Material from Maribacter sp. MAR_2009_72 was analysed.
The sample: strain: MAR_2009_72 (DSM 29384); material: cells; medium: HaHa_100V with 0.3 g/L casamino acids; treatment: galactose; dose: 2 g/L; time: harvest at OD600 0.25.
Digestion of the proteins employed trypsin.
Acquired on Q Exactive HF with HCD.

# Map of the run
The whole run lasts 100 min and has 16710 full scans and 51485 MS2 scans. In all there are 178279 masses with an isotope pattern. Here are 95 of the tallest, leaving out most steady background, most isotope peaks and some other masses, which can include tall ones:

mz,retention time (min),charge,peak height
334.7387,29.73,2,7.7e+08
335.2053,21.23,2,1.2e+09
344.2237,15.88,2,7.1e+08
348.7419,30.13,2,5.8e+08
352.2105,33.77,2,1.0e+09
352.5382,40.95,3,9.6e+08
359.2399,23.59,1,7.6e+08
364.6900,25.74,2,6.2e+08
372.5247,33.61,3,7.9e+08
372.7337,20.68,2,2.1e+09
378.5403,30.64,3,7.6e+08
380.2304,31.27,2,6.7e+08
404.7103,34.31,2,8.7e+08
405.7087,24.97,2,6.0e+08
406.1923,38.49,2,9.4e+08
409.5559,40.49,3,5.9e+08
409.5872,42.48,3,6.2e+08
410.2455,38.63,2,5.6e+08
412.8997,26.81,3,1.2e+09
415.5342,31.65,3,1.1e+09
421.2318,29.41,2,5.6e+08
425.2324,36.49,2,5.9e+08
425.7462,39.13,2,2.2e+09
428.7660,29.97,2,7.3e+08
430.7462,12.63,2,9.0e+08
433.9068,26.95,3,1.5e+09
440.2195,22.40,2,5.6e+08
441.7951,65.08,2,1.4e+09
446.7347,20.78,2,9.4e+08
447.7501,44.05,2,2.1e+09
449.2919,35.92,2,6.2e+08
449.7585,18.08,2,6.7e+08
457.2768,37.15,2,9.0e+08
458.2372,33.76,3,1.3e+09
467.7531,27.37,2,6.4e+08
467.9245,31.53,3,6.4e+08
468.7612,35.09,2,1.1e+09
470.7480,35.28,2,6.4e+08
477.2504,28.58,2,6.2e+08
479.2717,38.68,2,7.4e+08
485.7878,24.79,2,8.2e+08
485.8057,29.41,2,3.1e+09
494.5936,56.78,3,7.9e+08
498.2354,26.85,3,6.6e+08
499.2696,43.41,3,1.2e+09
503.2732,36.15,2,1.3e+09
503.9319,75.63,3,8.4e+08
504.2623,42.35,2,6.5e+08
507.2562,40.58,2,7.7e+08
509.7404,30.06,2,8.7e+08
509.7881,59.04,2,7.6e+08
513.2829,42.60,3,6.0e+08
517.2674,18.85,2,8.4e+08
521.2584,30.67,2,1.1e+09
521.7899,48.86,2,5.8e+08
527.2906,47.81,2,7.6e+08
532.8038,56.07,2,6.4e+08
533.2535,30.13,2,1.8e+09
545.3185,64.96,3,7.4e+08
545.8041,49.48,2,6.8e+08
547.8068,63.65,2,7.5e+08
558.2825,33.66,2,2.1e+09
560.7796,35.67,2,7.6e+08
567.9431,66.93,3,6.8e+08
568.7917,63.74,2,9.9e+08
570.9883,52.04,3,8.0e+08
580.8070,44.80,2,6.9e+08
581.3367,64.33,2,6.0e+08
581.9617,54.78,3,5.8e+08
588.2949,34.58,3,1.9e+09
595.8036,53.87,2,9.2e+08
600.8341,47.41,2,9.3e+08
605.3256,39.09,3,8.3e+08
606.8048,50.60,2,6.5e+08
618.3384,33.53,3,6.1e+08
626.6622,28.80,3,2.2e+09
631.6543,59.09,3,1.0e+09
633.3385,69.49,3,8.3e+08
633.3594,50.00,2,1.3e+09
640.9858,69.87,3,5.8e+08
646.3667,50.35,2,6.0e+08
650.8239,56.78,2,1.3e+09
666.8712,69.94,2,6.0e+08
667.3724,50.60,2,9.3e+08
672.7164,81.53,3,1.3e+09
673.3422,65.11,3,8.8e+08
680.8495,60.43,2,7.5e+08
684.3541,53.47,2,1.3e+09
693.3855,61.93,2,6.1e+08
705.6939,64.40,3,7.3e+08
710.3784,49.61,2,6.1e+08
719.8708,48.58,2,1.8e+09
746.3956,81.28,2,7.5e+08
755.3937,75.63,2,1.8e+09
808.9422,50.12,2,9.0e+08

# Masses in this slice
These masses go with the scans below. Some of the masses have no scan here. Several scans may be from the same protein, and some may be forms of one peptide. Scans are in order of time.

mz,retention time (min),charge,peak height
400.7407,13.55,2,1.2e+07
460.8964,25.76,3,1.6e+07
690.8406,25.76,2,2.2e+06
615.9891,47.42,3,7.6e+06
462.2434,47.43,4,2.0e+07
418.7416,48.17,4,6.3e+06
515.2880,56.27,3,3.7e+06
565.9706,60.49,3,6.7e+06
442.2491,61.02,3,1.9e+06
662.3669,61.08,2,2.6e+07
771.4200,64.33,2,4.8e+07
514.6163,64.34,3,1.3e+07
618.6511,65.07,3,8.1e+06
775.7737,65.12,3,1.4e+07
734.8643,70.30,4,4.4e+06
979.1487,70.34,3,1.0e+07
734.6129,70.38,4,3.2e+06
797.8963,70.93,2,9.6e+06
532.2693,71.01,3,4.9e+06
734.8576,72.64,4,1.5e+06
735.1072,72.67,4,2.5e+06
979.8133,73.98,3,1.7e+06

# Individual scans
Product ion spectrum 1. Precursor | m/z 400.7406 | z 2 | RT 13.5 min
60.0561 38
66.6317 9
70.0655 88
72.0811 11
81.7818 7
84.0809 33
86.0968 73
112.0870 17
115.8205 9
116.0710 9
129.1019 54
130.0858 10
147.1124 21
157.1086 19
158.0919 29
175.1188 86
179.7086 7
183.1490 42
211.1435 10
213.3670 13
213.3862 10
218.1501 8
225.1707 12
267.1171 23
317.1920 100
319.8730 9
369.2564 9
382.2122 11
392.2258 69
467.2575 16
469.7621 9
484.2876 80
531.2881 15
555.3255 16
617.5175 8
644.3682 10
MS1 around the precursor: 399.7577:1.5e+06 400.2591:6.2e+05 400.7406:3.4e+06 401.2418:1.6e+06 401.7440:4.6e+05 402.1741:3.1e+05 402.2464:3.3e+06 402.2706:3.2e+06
Best hit: RLVDAAR (confident, 98%)
Identified fragments:
  72.08 Imm-V
  86.10 Imm-L/I
  112.09 Imm-R-NH3
  157.11 y1-H2O
  158.09 y1-NH3
  175.12 y1
  317.19 y3
  369.26 b3
  392.23 parent-NH3(2+)
  467.26 b4-NH3
  484.29 b4
  531.29 y5
  555.33 b5
  644.37 y6

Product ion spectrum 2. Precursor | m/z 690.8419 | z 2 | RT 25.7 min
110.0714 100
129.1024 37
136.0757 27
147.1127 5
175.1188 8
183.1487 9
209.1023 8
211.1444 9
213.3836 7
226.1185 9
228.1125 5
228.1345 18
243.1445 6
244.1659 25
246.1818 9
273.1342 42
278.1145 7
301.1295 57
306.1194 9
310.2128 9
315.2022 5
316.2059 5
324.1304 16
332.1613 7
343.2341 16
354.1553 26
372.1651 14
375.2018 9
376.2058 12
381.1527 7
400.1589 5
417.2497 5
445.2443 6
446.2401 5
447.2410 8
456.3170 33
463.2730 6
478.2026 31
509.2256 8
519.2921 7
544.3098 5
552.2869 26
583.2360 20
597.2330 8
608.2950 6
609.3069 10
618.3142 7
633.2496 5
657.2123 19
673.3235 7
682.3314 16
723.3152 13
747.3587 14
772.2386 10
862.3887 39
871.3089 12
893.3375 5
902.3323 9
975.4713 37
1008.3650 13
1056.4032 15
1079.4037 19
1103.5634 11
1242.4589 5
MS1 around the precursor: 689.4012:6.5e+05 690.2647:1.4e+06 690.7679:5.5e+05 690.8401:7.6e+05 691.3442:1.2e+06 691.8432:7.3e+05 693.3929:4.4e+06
Best hit: YNKLDENSIER (confident, 99%)
Identified fragments:
  136.08 Imm-Y
  175.12 y1
  278.11 b2
  417.25 y3
  519.29 b4
  552.29 y9(2+)
  609.31 y10(2+)
  618.31 y5
  682.33 parent-NH3(2+)
  747.36 y6
  862.39 y7
  975.47 y8
  1103.56 y9

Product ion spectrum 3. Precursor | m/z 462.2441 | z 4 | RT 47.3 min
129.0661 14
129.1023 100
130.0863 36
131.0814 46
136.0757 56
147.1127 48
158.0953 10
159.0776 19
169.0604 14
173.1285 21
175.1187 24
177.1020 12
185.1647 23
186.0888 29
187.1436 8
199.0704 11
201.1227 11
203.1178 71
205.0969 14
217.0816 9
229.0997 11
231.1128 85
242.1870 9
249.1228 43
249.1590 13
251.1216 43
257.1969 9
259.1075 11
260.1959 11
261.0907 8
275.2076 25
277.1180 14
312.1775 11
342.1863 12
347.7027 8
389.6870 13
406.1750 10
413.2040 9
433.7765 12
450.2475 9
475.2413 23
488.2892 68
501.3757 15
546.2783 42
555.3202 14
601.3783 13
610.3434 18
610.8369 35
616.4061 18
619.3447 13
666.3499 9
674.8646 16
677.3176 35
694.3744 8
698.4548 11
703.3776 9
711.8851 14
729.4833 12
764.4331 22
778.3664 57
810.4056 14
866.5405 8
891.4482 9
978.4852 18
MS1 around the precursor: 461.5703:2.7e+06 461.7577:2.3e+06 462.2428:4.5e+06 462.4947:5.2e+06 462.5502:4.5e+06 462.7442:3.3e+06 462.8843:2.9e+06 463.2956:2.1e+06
Best hit: EFFGQQNEHIDLLKK (confident, 99%)
Identified fragments:
  129.10 y1-H2O
  130.09 y1-NH3
  147.11 y1
  249.12 a2
  257.20 y2-H2O
  259.11 b2-H2O
  275.21 y2
  277.12 b2
  406.18 b3-H2O
  433.78 y7(2+)
  501.38 y4
  555.32 y9(2+)
  610.34 y10-H2O(2+)
  610.84 y10-NH3(2+)
  616.41 y5
  619.34 y10(2+)
  674.86 y11-NH3(2+)
  703.38 y12-NH3(2+)
  711.89 y12(2+)
  729.48 y6
  866.54 y7
Probably mixed in: FMESITMAYHR/3 at m/z 462.55, with y1 175.12, y2 312.18, y3 475.24, y4 546.28, y5 677.32, y6 778.37, y7 891.45, y8 978.49

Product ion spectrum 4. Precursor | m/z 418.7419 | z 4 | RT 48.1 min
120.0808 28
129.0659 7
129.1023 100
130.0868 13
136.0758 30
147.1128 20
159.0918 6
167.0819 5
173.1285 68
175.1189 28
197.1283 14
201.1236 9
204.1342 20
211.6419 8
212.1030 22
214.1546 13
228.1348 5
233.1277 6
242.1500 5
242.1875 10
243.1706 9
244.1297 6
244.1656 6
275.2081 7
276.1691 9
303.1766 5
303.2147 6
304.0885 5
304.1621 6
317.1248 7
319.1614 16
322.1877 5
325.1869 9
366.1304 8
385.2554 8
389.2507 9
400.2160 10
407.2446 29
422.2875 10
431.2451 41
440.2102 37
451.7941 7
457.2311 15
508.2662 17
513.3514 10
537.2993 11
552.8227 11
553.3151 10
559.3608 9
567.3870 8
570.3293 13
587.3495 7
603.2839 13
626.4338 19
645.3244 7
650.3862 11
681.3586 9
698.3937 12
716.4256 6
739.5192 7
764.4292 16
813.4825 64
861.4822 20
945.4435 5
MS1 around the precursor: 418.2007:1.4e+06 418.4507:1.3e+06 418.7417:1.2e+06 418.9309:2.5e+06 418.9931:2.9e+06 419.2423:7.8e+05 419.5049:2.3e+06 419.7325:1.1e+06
Best hit: KDVNLQIPNIDFKK (confident, 99%)
Identified fragments:
  120.08 Imm-F
  129.10 y1-H2O
  130.09 y1-NH3
  147.11 y1
  211.64 y3(2+)
  244.13 b2
  275.21 y2
  325.19 b3-H2O
  431.25 y7(2+)
  440.21 b4-NH3
  537.30 y4
  570.33 b5
  650.39 y5
  681.36 b6-NH3
  764.43 y6
  861.48 y7

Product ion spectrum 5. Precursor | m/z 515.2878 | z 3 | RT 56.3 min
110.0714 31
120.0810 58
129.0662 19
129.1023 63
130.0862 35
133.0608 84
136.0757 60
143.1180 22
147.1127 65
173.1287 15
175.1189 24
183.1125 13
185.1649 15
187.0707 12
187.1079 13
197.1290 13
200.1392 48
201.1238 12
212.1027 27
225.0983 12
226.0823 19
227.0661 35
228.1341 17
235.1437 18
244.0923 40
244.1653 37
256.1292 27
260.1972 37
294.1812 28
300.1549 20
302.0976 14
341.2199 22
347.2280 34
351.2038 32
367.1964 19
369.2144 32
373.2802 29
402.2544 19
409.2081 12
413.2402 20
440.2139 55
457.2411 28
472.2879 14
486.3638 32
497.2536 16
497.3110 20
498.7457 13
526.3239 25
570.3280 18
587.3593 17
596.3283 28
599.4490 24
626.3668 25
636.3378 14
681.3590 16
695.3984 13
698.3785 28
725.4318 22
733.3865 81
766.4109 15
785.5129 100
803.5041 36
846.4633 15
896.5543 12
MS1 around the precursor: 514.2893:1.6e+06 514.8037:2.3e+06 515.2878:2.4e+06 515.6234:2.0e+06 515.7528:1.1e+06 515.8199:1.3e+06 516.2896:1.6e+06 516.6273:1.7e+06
Against scan 4, the neutral mass is about 128.10 Da lighter. Recurring here: that scan's b5 and y1. Shifted by that mass, divided by the ion's charge: scan 4's y4 to 409.21 (y3 here), y6 to 636.34 (y5 here), y7 to 733.39 (y6 here), y7(2+) to 367.20 (y6(2+) here).
Best hit: KDVNLQIPNIDFK (confident, 99%)
Identified fragments:
  120.08 Imm-F
  129.10 y1-H2O
  130.09 y1-NH3
  147.11 y1
  294.18 y2
  367.20 y6(2+)
  409.21 y3
  440.21 b4-NH3
  457.24 b4
  570.33 b5
  636.34 y5
  681.36 b6-NH3
  698.38 b6
  733.39 y6
  846.46 y7

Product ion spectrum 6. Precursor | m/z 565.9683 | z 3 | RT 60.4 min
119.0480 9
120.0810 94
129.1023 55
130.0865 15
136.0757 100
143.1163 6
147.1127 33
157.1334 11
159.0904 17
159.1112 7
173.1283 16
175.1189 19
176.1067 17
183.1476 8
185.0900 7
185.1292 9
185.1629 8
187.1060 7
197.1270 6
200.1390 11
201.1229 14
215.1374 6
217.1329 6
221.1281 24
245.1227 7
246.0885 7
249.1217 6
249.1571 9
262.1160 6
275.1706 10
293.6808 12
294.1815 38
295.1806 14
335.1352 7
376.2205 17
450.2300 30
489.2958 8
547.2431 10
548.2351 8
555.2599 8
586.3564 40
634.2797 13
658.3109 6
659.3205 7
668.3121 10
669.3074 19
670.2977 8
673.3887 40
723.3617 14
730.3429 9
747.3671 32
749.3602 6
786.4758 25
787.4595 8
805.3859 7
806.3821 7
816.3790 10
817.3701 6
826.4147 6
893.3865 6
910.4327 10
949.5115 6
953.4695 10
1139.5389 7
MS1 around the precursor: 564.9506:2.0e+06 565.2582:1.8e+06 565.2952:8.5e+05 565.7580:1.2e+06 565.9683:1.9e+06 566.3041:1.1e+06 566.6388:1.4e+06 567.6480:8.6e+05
Best hit: DEKFNLYLSPLTQK (confident, 99%)
Identified fragments:
  120.08 Imm-F
  129.10 y1-H2O
  130.09 y1-NH3
  136.08 Imm-Y
  147.11 y1
  173.13 LS-CO internal
  185.09 SP internal
  197.13 LT-H2O internal
  201.12 LS internal
  215.14 LT internal
  275.17 y2
  293.68 y5(2+)
  376.22 y3
  489.30 y4
  586.36 y5
  634.28 b5
  673.39 y6
  730.34 b6-NH3
  747.37 b6
  786.48 y7
  910.43 b7

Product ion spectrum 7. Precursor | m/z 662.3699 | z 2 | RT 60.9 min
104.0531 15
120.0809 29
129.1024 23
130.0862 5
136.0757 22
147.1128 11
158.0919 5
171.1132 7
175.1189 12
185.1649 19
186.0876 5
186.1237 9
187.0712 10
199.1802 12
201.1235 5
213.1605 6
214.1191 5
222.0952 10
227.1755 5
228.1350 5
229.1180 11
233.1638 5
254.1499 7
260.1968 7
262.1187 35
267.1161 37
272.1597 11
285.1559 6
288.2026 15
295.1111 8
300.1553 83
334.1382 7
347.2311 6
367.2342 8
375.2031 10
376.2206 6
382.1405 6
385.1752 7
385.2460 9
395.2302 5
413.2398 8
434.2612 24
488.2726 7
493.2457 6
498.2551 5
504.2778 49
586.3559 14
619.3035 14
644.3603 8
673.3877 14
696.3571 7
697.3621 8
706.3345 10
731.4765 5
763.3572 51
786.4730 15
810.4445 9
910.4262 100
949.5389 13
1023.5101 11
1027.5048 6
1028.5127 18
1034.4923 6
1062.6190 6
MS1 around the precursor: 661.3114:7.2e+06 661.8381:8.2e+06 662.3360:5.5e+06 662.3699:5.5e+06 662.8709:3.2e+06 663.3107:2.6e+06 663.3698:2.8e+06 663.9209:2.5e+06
Relative to scan 6, the neutral mass is about 372.16 Da lighter. Recurring here: scan 6's y1, y3, y5, y6 and y7. Moved by the same mass: that scan's b5 to 262.12 (b2 here), b6 to 375.20 (b3 here).
Best hit: FNLYLSPLTQK (confident, 99%)
Identified fragments:
  120.08 Imm-F
  129.10 y1-H2O
  130.09 y1-NH3
  136.08 Imm-Y
  147.11 y1
  262.12 b2
  375.20 b3
  376.22 y3
  586.36 y5
  673.39 y6
  786.47 y7
  949.54 y8
  1062.62 y9

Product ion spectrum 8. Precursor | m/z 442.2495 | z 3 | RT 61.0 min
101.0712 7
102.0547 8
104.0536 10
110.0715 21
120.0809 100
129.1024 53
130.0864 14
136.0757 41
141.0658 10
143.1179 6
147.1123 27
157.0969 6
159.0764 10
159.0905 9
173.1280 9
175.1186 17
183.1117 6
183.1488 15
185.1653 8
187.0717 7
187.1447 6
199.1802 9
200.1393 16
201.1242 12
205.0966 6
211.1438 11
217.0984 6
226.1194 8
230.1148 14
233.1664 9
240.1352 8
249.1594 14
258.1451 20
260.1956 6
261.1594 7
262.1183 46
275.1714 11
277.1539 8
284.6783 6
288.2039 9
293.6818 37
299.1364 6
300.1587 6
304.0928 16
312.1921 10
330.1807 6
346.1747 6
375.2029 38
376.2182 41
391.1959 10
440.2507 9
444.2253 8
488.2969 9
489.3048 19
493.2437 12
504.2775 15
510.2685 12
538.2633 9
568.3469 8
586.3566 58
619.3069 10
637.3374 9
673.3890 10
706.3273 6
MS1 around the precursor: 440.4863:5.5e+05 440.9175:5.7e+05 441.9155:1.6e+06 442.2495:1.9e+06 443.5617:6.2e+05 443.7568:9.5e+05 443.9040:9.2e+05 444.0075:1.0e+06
Best hit: FNLYLSPLTQK with an M+1 precursor (confident, 99%)
Identified fragments:
  101.07 Imm-Q
  120.08 Imm-F
  129.10 y1-H2O
  130.09 y1-NH3
  136.08 Imm-Y
  147.11 y1
  173.13 LS-CO internal
  183.11 LS-H2O internal
  183.15 PL-CO internal
  201.12 LS internal
  211.14 PL internal
  230.11 TQ internal
  249.16 LY-CO internal
  258.15 y2-NH3
  262.12 b2
  275.17 y2
  277.15 LY internal
  284.68 y5-H2O(2+)
  293.68 y5(2+)
  312.19 PLT internal
  375.20 b3
  376.22 y3
  391.20 NLY internal
  440.25 PLTQ internal
  489.30 y4
  510.27 a4
  538.26 b4
  568.35 y5-H2O
  586.36 y5
  673.39 y6

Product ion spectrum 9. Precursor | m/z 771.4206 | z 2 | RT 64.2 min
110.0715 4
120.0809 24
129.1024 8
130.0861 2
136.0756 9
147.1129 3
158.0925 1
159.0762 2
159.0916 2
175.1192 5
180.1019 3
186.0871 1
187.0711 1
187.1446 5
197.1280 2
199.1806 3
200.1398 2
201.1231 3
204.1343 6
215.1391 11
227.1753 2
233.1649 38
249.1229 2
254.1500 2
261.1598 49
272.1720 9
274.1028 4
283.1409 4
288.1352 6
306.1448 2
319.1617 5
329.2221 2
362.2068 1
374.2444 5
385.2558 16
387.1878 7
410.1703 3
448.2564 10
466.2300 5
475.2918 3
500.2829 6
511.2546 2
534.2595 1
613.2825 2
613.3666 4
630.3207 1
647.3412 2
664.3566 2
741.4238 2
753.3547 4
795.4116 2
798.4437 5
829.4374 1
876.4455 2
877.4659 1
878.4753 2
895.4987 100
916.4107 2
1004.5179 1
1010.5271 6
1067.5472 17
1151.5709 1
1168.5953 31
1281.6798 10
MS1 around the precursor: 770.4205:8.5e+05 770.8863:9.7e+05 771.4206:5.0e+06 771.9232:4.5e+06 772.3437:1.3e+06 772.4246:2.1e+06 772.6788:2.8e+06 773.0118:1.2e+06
Best hit: FLITGDPGQIDLPR (fairly confident, 85%) / FLLTGDPGQIDLPR (doubtful, 15%)
The I/L forms fit the peaks equally well.
Identified fragments under the best match:
  120.08 Imm-F
  158.09 y1-NH3
  159.08 TG internal
  175.12 y1
  186.09 GQ internal
  187.14 IT-CO internal
  197.13 IT-H2O internal
  199.18 LI-CO internal
  215.14 IT internal
  227.18 LI internal
  233.16 a2
  261.16 b2
  272.17 y2
  274.10 TGD internal
  283.14 PGQ internal
  374.24 b3
  385.26 y3
  387.19 ITGD internal
  448.26 y8(2+)
  475.29 b4
  500.28 y4
  511.25 PGQID internal
  613.37 y5
  647.34 b6
  741.42 y6
  798.44 y7
  878.48 y8-NH3
  895.50 y8
  1010.53 y9
  1067.55 y10
  1151.57 y11-NH3
  1168.60 y11
  1281.68 y12

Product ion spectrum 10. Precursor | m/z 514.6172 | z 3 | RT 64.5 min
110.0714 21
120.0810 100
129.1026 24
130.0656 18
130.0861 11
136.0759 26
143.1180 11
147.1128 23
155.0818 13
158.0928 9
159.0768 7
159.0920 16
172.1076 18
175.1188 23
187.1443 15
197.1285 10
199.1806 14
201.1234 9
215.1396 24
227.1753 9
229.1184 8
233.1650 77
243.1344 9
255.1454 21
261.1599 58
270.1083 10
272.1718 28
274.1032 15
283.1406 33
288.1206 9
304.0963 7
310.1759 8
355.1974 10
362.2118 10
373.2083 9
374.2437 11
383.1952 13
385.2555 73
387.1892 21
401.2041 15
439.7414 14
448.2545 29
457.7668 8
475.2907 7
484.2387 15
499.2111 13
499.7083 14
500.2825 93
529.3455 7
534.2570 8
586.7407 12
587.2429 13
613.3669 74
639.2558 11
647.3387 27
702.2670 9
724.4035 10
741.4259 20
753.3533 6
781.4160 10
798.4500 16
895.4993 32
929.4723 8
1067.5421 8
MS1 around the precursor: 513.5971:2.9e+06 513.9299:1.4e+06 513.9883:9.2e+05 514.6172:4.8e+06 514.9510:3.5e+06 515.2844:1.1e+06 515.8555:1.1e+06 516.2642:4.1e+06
Same neutral mass as scan 9, in a different charge state and at about the same time. The peaks in common include that scan's y3, y4, y5, y6, y7, y8, y8(2+) and y10.
Best hit: FLITGDPGQIDLPR (fairly confident, 85%) / FLLTGDPGQIDLPR (doubtful, 15%)
The I/L forms fit the peaks equally well.
Identified fragments under the best match:
  120.08 Imm-F
  155.08 PG internal
  158.09 y1-NH3
  159.08 TG internal
  175.12 y1
  187.14 IT-CO internal
  197.13 IT-H2O internal
  199.18 LI-CO internal
  201.12 ID-CO internal
  215.14 IT internal
  227.18 LI internal
  229.12 ID internal
  233.17 a2
  255.15 y2-NH3
  261.16 b2
  270.11 GDP internal
  272.17 y2
  274.10 TGD internal
  283.14 PGQ internal
  362.21 y6-H2O(2+)
  374.24 b3
  385.26 y3
  387.19 ITGD internal
  439.74 y8-NH3(2+)
  448.25 y8(2+)
  475.29 b4
  500.28 y4
  613.37 y5
  647.34 b6
  724.40 y6-NH3
  741.43 y6
  781.42 y7-NH3
  798.45 y7
  895.50 y8
  929.47 b9
  1067.54 y10

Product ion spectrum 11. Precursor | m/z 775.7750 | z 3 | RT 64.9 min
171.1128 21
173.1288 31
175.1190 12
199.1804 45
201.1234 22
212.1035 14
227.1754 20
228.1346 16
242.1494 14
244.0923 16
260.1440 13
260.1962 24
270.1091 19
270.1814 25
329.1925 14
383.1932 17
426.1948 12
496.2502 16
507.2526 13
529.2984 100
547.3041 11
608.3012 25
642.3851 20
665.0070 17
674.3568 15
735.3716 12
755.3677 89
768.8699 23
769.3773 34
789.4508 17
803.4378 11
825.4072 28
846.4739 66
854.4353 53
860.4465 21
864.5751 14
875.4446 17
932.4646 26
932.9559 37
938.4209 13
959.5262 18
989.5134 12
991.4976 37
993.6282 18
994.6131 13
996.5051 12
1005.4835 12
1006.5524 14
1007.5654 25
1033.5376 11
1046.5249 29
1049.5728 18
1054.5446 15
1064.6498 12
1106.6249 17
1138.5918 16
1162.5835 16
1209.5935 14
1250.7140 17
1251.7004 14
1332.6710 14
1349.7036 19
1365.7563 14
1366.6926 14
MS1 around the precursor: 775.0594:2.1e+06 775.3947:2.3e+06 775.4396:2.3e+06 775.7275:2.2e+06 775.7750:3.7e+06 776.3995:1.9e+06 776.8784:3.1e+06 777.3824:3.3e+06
Best hit: IILTRPAVEAGENLGFLPGDLK with an M+2 precursor (leaning, 75%) / IILTRPAVEAGEN(deam)LGFLPGDLK with an M+1 precursor (doubtful, 15%)
Deamidation and a 13C precursor both add about 1 Da.
Identified fragments under the best match:
  199.18 a2
  227.18 b2
  260.20 y2
  270.11 PGD internal
  383.19 LPGD internal
  529.30 y5
  642.39 y6
  789.45 y7
  846.47 y8
  864.58 b8
  1064.65 b10
  1250.71 b12

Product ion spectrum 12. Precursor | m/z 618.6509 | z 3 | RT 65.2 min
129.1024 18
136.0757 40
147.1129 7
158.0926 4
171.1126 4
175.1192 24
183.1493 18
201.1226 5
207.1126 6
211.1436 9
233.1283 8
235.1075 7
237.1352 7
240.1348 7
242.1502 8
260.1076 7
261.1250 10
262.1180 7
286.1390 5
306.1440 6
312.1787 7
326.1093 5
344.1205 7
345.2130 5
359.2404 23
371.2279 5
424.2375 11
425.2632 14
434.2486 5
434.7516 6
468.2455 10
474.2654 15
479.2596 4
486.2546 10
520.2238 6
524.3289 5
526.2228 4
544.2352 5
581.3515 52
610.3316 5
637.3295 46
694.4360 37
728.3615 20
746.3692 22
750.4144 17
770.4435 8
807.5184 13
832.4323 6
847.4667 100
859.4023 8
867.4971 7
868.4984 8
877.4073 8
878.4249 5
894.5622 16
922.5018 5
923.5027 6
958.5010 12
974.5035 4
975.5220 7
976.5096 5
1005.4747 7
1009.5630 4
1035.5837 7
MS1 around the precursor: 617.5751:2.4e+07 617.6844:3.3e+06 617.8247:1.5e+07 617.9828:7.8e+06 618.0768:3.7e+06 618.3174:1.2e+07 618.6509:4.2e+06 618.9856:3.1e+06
Best hit: EKLDPYMQPLYDALR with an M+2 precursor (confident, 99%)
Identified fragments:
  136.08 Imm-Y
  158.09 y1-NH3
  175.12 y1
  183.15 PL-CO internal
  211.14 PL internal
  233.13 PY-CO internal
  240.13 b2-H2O
  260.11 MQ internal
  261.13 PY internal
  359.24 y3
  371.23 b3
  424.24 y7(2+)
  468.25 b4-H2O
  474.27 y4
  479.26 y8-H2O(2+)
  486.25 b4
  520.22 PYMQ internal
  637.33 y5
  728.36 b6-H2O
  746.37 b6
  750.41 y6
  847.47 y7
  859.40 b7-H2O
  877.41 b7
  958.50 y8-NH3
  975.52 y8
  1005.47 b8

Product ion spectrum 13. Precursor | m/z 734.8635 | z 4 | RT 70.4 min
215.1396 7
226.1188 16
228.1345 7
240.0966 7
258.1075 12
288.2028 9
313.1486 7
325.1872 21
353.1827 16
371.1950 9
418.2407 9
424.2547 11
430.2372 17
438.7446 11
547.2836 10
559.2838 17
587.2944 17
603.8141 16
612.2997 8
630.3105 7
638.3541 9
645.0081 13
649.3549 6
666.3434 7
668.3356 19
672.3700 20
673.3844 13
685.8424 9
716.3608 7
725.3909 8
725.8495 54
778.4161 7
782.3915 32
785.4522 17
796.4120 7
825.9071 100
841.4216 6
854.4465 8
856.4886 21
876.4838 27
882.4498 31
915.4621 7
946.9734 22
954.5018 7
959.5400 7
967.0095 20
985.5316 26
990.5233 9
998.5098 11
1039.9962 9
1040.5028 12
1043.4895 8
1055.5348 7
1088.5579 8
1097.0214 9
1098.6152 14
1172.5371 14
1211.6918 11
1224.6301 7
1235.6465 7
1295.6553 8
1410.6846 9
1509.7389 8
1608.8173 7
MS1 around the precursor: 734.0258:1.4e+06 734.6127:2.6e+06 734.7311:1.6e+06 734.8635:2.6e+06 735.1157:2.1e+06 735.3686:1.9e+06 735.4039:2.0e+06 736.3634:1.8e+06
Best hit: VGSSVAEINGEEISIDEFRQEVETAAR with an M+1 precursor (confident, 98%)
Identified fragments:
  226.12 b3-H2O
  228.13 IN internal
  240.10 QE-H2O internal
  258.11 QE internal
  313.15 b4-H2O
  418.24 y4
  547.28 y5
  603.81 y10(2+)
  612.30 b7-H2O
  630.31 b7
  668.34 y11(2+)
  725.85 y12(2+)
  782.39 y13(2+)
  825.91 y14(2+)
  882.45 y15(2+)
  946.97 y16(2+)
  1040.00 y18(2+)
  1040.50 y18(2+) iso1
  1097.02 y19(2+)
  1172.54 b12

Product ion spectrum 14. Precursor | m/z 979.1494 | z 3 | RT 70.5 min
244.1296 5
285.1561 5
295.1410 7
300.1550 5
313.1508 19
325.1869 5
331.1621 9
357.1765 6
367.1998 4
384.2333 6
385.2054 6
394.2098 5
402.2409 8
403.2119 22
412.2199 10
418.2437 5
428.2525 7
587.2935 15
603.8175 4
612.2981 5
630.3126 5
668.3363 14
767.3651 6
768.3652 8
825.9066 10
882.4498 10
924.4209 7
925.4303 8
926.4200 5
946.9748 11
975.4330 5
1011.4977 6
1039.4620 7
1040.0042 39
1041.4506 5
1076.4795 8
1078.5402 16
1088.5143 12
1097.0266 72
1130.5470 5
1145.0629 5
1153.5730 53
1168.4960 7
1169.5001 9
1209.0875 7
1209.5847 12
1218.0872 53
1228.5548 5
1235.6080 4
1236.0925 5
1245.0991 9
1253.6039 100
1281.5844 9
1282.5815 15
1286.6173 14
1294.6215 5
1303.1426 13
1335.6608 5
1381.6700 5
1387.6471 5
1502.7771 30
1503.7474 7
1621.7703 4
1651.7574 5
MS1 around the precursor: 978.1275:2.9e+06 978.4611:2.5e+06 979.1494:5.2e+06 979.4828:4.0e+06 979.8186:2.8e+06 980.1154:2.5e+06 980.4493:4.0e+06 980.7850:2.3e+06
Best hit: VGSSVAEINGEEISIDEFRQEVETAAR (confident, 99%)
Identified fragments:
  244.13 b3
  285.16 ING internal
  300.16 VAE internal
  313.15 b4-H2O
  331.16 b4
  357.18 EIN internal
  412.22 b5-H2O
  418.24 y4
  603.82 y10(2+)
  612.30 b7-H2O
  630.31 b7
  668.34 y11(2+)
  825.91 y14(2+)
  882.45 y15(2+)
  946.97 y16(2+)
  1011.50 y17(2+)
  1040.00 y18(2+)
  1088.51 y19-NH3(2+)
  1097.03 y19(2+)
  1145.06 y20-NH3(2+)
  1153.57 y20(2+)
  1209.09 y21-H2O(2+)
  1209.58 y21-NH3(2+)
  1218.09 y21(2+)
  1245.10 y22-NH3(2+)
  1253.60 y22(2+)
  1294.62 y23-NH3(2+)
  1303.14 y23(2+)
  1335.66 y11
  1381.67 y25-NH3(2+)

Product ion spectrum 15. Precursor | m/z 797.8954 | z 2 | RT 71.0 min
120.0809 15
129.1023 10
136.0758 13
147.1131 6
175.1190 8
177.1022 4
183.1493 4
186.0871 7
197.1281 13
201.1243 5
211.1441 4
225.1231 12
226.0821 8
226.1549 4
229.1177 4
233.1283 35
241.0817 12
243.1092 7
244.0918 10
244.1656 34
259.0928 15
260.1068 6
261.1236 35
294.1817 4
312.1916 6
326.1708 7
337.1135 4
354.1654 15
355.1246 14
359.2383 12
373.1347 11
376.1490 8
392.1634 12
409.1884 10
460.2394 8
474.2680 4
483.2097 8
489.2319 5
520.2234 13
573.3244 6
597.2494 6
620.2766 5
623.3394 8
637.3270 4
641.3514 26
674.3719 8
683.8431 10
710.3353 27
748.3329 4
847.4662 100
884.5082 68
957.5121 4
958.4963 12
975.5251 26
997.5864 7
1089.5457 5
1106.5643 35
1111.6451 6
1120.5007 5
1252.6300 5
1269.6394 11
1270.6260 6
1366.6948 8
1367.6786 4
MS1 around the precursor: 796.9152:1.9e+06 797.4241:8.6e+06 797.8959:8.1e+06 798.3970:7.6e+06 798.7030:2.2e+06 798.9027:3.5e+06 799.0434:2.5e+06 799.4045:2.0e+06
Best hit: LDPYMQPLYDALR (fairly confident, 90%)
Identified fragments:
  136.08 Imm-Y
  175.12 y1
  201.12 a2
  229.12 b2
  326.17 b3
  359.24 y3
  376.15 DPY internal
  392.16 PYM internal
  474.27 y4
  489.23 b4
  520.22 PYMQ internal
  620.28 b5
  637.33 y5
  683.84 y11(2+)
  748.33 b6
  847.47 y7
  957.51 y8-H2O
  958.50 y8-NH3
  975.53 y8
  1089.55 y9-NH3
  1106.56 y9
  1269.64 y10
  1366.69 y11

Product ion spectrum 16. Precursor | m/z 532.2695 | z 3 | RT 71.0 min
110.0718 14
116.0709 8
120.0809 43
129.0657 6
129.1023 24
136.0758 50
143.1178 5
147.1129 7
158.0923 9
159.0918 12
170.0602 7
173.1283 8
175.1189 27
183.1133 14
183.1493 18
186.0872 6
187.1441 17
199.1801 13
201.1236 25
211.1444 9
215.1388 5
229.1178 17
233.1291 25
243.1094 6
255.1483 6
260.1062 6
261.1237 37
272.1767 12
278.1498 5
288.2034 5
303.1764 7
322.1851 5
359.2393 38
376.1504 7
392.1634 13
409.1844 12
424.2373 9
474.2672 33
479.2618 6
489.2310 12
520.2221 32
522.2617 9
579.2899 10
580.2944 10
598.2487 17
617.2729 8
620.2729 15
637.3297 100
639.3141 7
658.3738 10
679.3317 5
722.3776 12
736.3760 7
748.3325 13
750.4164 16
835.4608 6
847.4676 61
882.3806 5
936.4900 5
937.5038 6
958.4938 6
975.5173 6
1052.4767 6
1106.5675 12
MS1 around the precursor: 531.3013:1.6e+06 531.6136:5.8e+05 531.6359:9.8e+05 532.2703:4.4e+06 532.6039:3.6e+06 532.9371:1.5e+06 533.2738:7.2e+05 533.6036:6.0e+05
Same neutral mass as scan 15, in a different charge state and at about the same time. Shared peaks include that scan's b6, y1, y3, y4, y5, y7, y8 and y9.
Best hit: LDPYMQPLYDALR (confident, 99%)
Identified fragments:
  136.08 Imm-Y
  158.09 y1-NH3
  175.12 y1
  183.15 PL-CO internal
  201.12 a2
  211.14 PL internal
  229.12 b2
  233.13 PY-CO internal
  260.11 MQ internal
  261.12 PY internal
  288.20 y2
  359.24 y3
  376.15 DPY internal
  392.16 PYM internal
  424.24 y7(2+)
  474.27 y4
  479.26 y8-H2O(2+)
  489.23 b4
  520.22 PYMQ internal
  617.27 PYMQP internal
  620.27 b5
  637.33 y5
  748.33 b6
  750.42 y6
  847.47 y7
  958.49 y8-NH3
  975.52 y8
  1106.57 y9

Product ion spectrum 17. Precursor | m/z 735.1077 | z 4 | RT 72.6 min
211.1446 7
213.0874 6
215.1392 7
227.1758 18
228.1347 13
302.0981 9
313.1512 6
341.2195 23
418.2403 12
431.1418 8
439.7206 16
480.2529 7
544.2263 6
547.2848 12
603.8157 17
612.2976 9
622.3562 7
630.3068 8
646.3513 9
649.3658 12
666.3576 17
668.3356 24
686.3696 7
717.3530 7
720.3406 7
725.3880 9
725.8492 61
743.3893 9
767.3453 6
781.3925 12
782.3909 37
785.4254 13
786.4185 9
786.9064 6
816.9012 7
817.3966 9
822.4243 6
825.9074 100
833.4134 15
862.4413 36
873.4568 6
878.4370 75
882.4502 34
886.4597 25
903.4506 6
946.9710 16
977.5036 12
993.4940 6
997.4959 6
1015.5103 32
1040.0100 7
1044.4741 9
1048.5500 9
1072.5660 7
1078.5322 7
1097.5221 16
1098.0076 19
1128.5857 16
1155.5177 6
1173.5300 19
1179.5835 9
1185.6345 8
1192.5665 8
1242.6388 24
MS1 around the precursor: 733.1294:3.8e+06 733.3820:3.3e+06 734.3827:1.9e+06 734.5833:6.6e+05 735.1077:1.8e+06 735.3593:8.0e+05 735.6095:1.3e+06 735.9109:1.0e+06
Best hit: VGSSVAEIN(deam)GEEISIDEFRQEVETAAR with an M+1 precursor (fairly confident, 90%)
Identified fragments:
  302.10 N(deam)GE internal
  313.15 b4-H2O
  418.24 y4
  431.14 N(deam)GEE internal
  547.28 y5
  603.82 y10(2+)
  612.30 b7-H2O
  630.31 b7
  646.35 y6
  668.34 y11(2+)
  725.39 b8-H2O
  725.85 y12(2+)
  743.39 b8
  782.39 y13(2+)
  816.90 y14-H2O(2+)
  817.40 y14-NH3(2+)
  825.91 y14(2+)
  882.45 y15(2+)
  903.45 y8
  946.97 y16(2+)
  1040.01 y18(2+)
  1044.47 b11
  1097.52 y19(2+)
  1155.52 b12-H2O
  1173.53 b12

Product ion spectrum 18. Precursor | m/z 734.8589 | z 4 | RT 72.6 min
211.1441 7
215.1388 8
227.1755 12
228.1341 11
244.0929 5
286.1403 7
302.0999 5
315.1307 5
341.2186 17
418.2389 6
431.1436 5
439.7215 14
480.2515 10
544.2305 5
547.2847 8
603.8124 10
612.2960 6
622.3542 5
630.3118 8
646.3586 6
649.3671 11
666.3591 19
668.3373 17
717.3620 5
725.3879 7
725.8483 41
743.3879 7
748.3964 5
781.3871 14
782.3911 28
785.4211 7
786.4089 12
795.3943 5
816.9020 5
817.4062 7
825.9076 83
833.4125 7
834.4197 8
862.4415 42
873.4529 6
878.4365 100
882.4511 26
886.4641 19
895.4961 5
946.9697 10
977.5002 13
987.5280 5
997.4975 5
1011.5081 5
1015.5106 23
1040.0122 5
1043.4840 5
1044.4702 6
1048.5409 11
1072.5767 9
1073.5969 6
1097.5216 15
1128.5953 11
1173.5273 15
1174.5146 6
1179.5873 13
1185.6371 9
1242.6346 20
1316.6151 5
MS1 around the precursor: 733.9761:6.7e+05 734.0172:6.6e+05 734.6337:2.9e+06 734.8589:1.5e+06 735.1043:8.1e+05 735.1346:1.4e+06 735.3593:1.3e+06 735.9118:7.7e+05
Against scan 14, the neutral mass is about 0.98 Da heavier. The peaks in common include scan 14's y4, y10(2+), y11(2+), y14(2+), y15(2+), y16(2+), y17(2+) and y18(2+). Moved by the same mass, divided by the ion's charge: that scan's y19(2+) to 1097.52.
Best hit: VGSSVAEIN(deam)GEEISIDEFRQEVETAAR (confident, 98%)
Identified fragments:
  286.14 IN(deam)G internal
  302.10 N(deam)GE internal
  418.24 y4
  431.14 N(deam)GEE internal
  547.28 y5
  603.81 y10(2+)
  612.30 b7-H2O
  630.31 b7
  646.36 y6
  668.34 y11(2+)
  725.39 b8-H2O
  725.85 y12(2+)
  743.39 b8
  782.39 y13(2+)
  816.90 y14-H2O(2+)
  817.41 y14-NH3(2+)
  825.91 y14(2+)
  873.45 y15-H2O(2+)
  882.45 y15(2+)
  946.97 y16(2+)
  1011.51 y17(2+)
  1040.01 y18(2+)
  1044.47 b11
  1097.52 y19(2+)
  1173.53 b12

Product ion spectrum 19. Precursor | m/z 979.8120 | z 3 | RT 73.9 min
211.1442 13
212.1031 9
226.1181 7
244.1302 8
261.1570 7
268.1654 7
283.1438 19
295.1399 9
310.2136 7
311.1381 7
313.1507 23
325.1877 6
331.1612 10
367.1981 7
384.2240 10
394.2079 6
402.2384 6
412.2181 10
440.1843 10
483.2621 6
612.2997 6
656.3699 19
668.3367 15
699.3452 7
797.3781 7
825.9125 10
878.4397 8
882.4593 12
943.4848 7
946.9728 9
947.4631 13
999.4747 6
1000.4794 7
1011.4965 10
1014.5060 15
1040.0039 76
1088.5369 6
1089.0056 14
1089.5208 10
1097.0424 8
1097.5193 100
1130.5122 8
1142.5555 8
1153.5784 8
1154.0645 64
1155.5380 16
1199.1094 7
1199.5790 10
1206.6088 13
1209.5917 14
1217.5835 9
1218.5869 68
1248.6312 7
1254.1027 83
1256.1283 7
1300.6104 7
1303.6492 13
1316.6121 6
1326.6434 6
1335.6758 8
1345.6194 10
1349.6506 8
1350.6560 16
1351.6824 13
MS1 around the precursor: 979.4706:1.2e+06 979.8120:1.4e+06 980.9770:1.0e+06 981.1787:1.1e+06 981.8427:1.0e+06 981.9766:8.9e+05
Best hit: VGSSVAEIN(deam)GEEISIDEFRQEVETAAR with an M+1 precursor (fairly confident, 90%)
Identified fragments:
  226.12 b3-H2O
  244.13 b3
  313.15 b4-H2O
  331.16 b4
  412.22 b5-H2O
  483.26 b6-H2O
  612.30 b7-H2O
  668.34 y11(2+)
  825.91 y14(2+)
  882.46 y15(2+)
  946.97 y16(2+)
  1011.50 y17(2+)
  1040.00 y18(2+)
  1089.01 y19-NH3(2+)
  1097.52 y19(2+)
  1154.06 y20(2+)
  1155.54 b12-H2O
  1209.59 y21-H2O(2+)
  1218.59 y21(2+)
  1254.10 y22(2+)
  1303.65 y23(2+)
  1335.68 y11

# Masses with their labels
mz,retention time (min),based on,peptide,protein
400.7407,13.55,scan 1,RLVDAAR,a variant or close relative of PhoH-like protein (A0A1H4QI40)
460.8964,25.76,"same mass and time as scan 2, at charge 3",YNKLDENSIER,PhoH-like protein (A0A1H4QI40)
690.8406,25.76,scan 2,YNKLDENSIER,PhoH-like protein (A0A1H4QI40)
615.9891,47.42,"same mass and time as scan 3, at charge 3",EFFGQQNEHIDLLKK,PhoH-like protein (A0A1H4QI40)
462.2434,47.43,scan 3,EFFGQQNEHIDLLKK,PhoH-like protein (A0A1H4QI40)
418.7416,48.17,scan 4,KDVNLQIPNIDFKK,DUF3078 domain-containing protein (A0ABY0UVV7)
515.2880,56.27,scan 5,KDVNLQIPNIDFK,DUF3078 domain-containing protein (A0ABY0UVV7)
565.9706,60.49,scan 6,DEKFNLYLSPLTQK,DUF3078 domain-containing protein (A0ABY0UVV7)
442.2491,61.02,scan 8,FNLYLSPLTQK with an M+1 precursor,DUF3078 domain-containing protein (A0ABY0UVV7)
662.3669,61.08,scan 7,FNLYLSPLTQK,DUF3078 domain-containing protein (A0ABY0UVV7)
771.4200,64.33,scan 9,FLITGDPGQIDLPR,PhoH-like protein (A0A1H4QI40)
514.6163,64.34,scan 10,FLITGDPGQIDLPR,PhoH-like protein (A0A1H4QI40)
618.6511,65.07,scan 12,EKLDPYMQPLYDALR with an M+2 precursor,PhoH-like protein (A0A1H4QI40)
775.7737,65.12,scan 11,IILTRPAVEAGENLGFLPGDLK with an M+2 precursor (uncertain),PhoH-like protein (A0A1H4QI40)
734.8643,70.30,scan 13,VGSSVAEINGEEISIDEFRQEVETAAR with an M+1 precursor,-
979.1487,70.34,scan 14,VGSSVAEINGEEISIDEFRQEVETAAR,-
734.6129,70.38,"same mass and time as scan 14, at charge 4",VGSSVAEINGEEISIDEFRQEVETAAR,-
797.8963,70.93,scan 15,LDPYMQPLYDALR,PhoH-like protein (A0A1H4QI40)
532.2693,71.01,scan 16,LDPYMQPLYDALR,PhoH-like protein (A0A1H4QI40)
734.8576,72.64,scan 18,VGSSVAEIN(deam)GEEISIDEFRQEVETAAR,-
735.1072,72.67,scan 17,VGSSVAEIN(deam)GEEISIDEFRQEVETAAR with an M+1 precursor,-
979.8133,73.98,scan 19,VGSSVAEIN(deam)GEEISIDEFRQEVETAAR with an M+1 precursor,-

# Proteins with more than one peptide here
- Scans 1, 2, 3, 9, 10, 11, 12, 15 and 16: 7 peptides of PhoH-like protein (SAMN05192540_2585, A0A1H4QI40, Maribacter dokdonensis) or of its close relatives.
- Scans 4, 5, 6, 7 and 8: 4 peptides of DUF3078 domain-containing protein (SAMN05192545_3190, A0ABY0UVV7, Maribacter dokdonensis). These scans cover residues 62-75 and 224-237 of its 375 residues.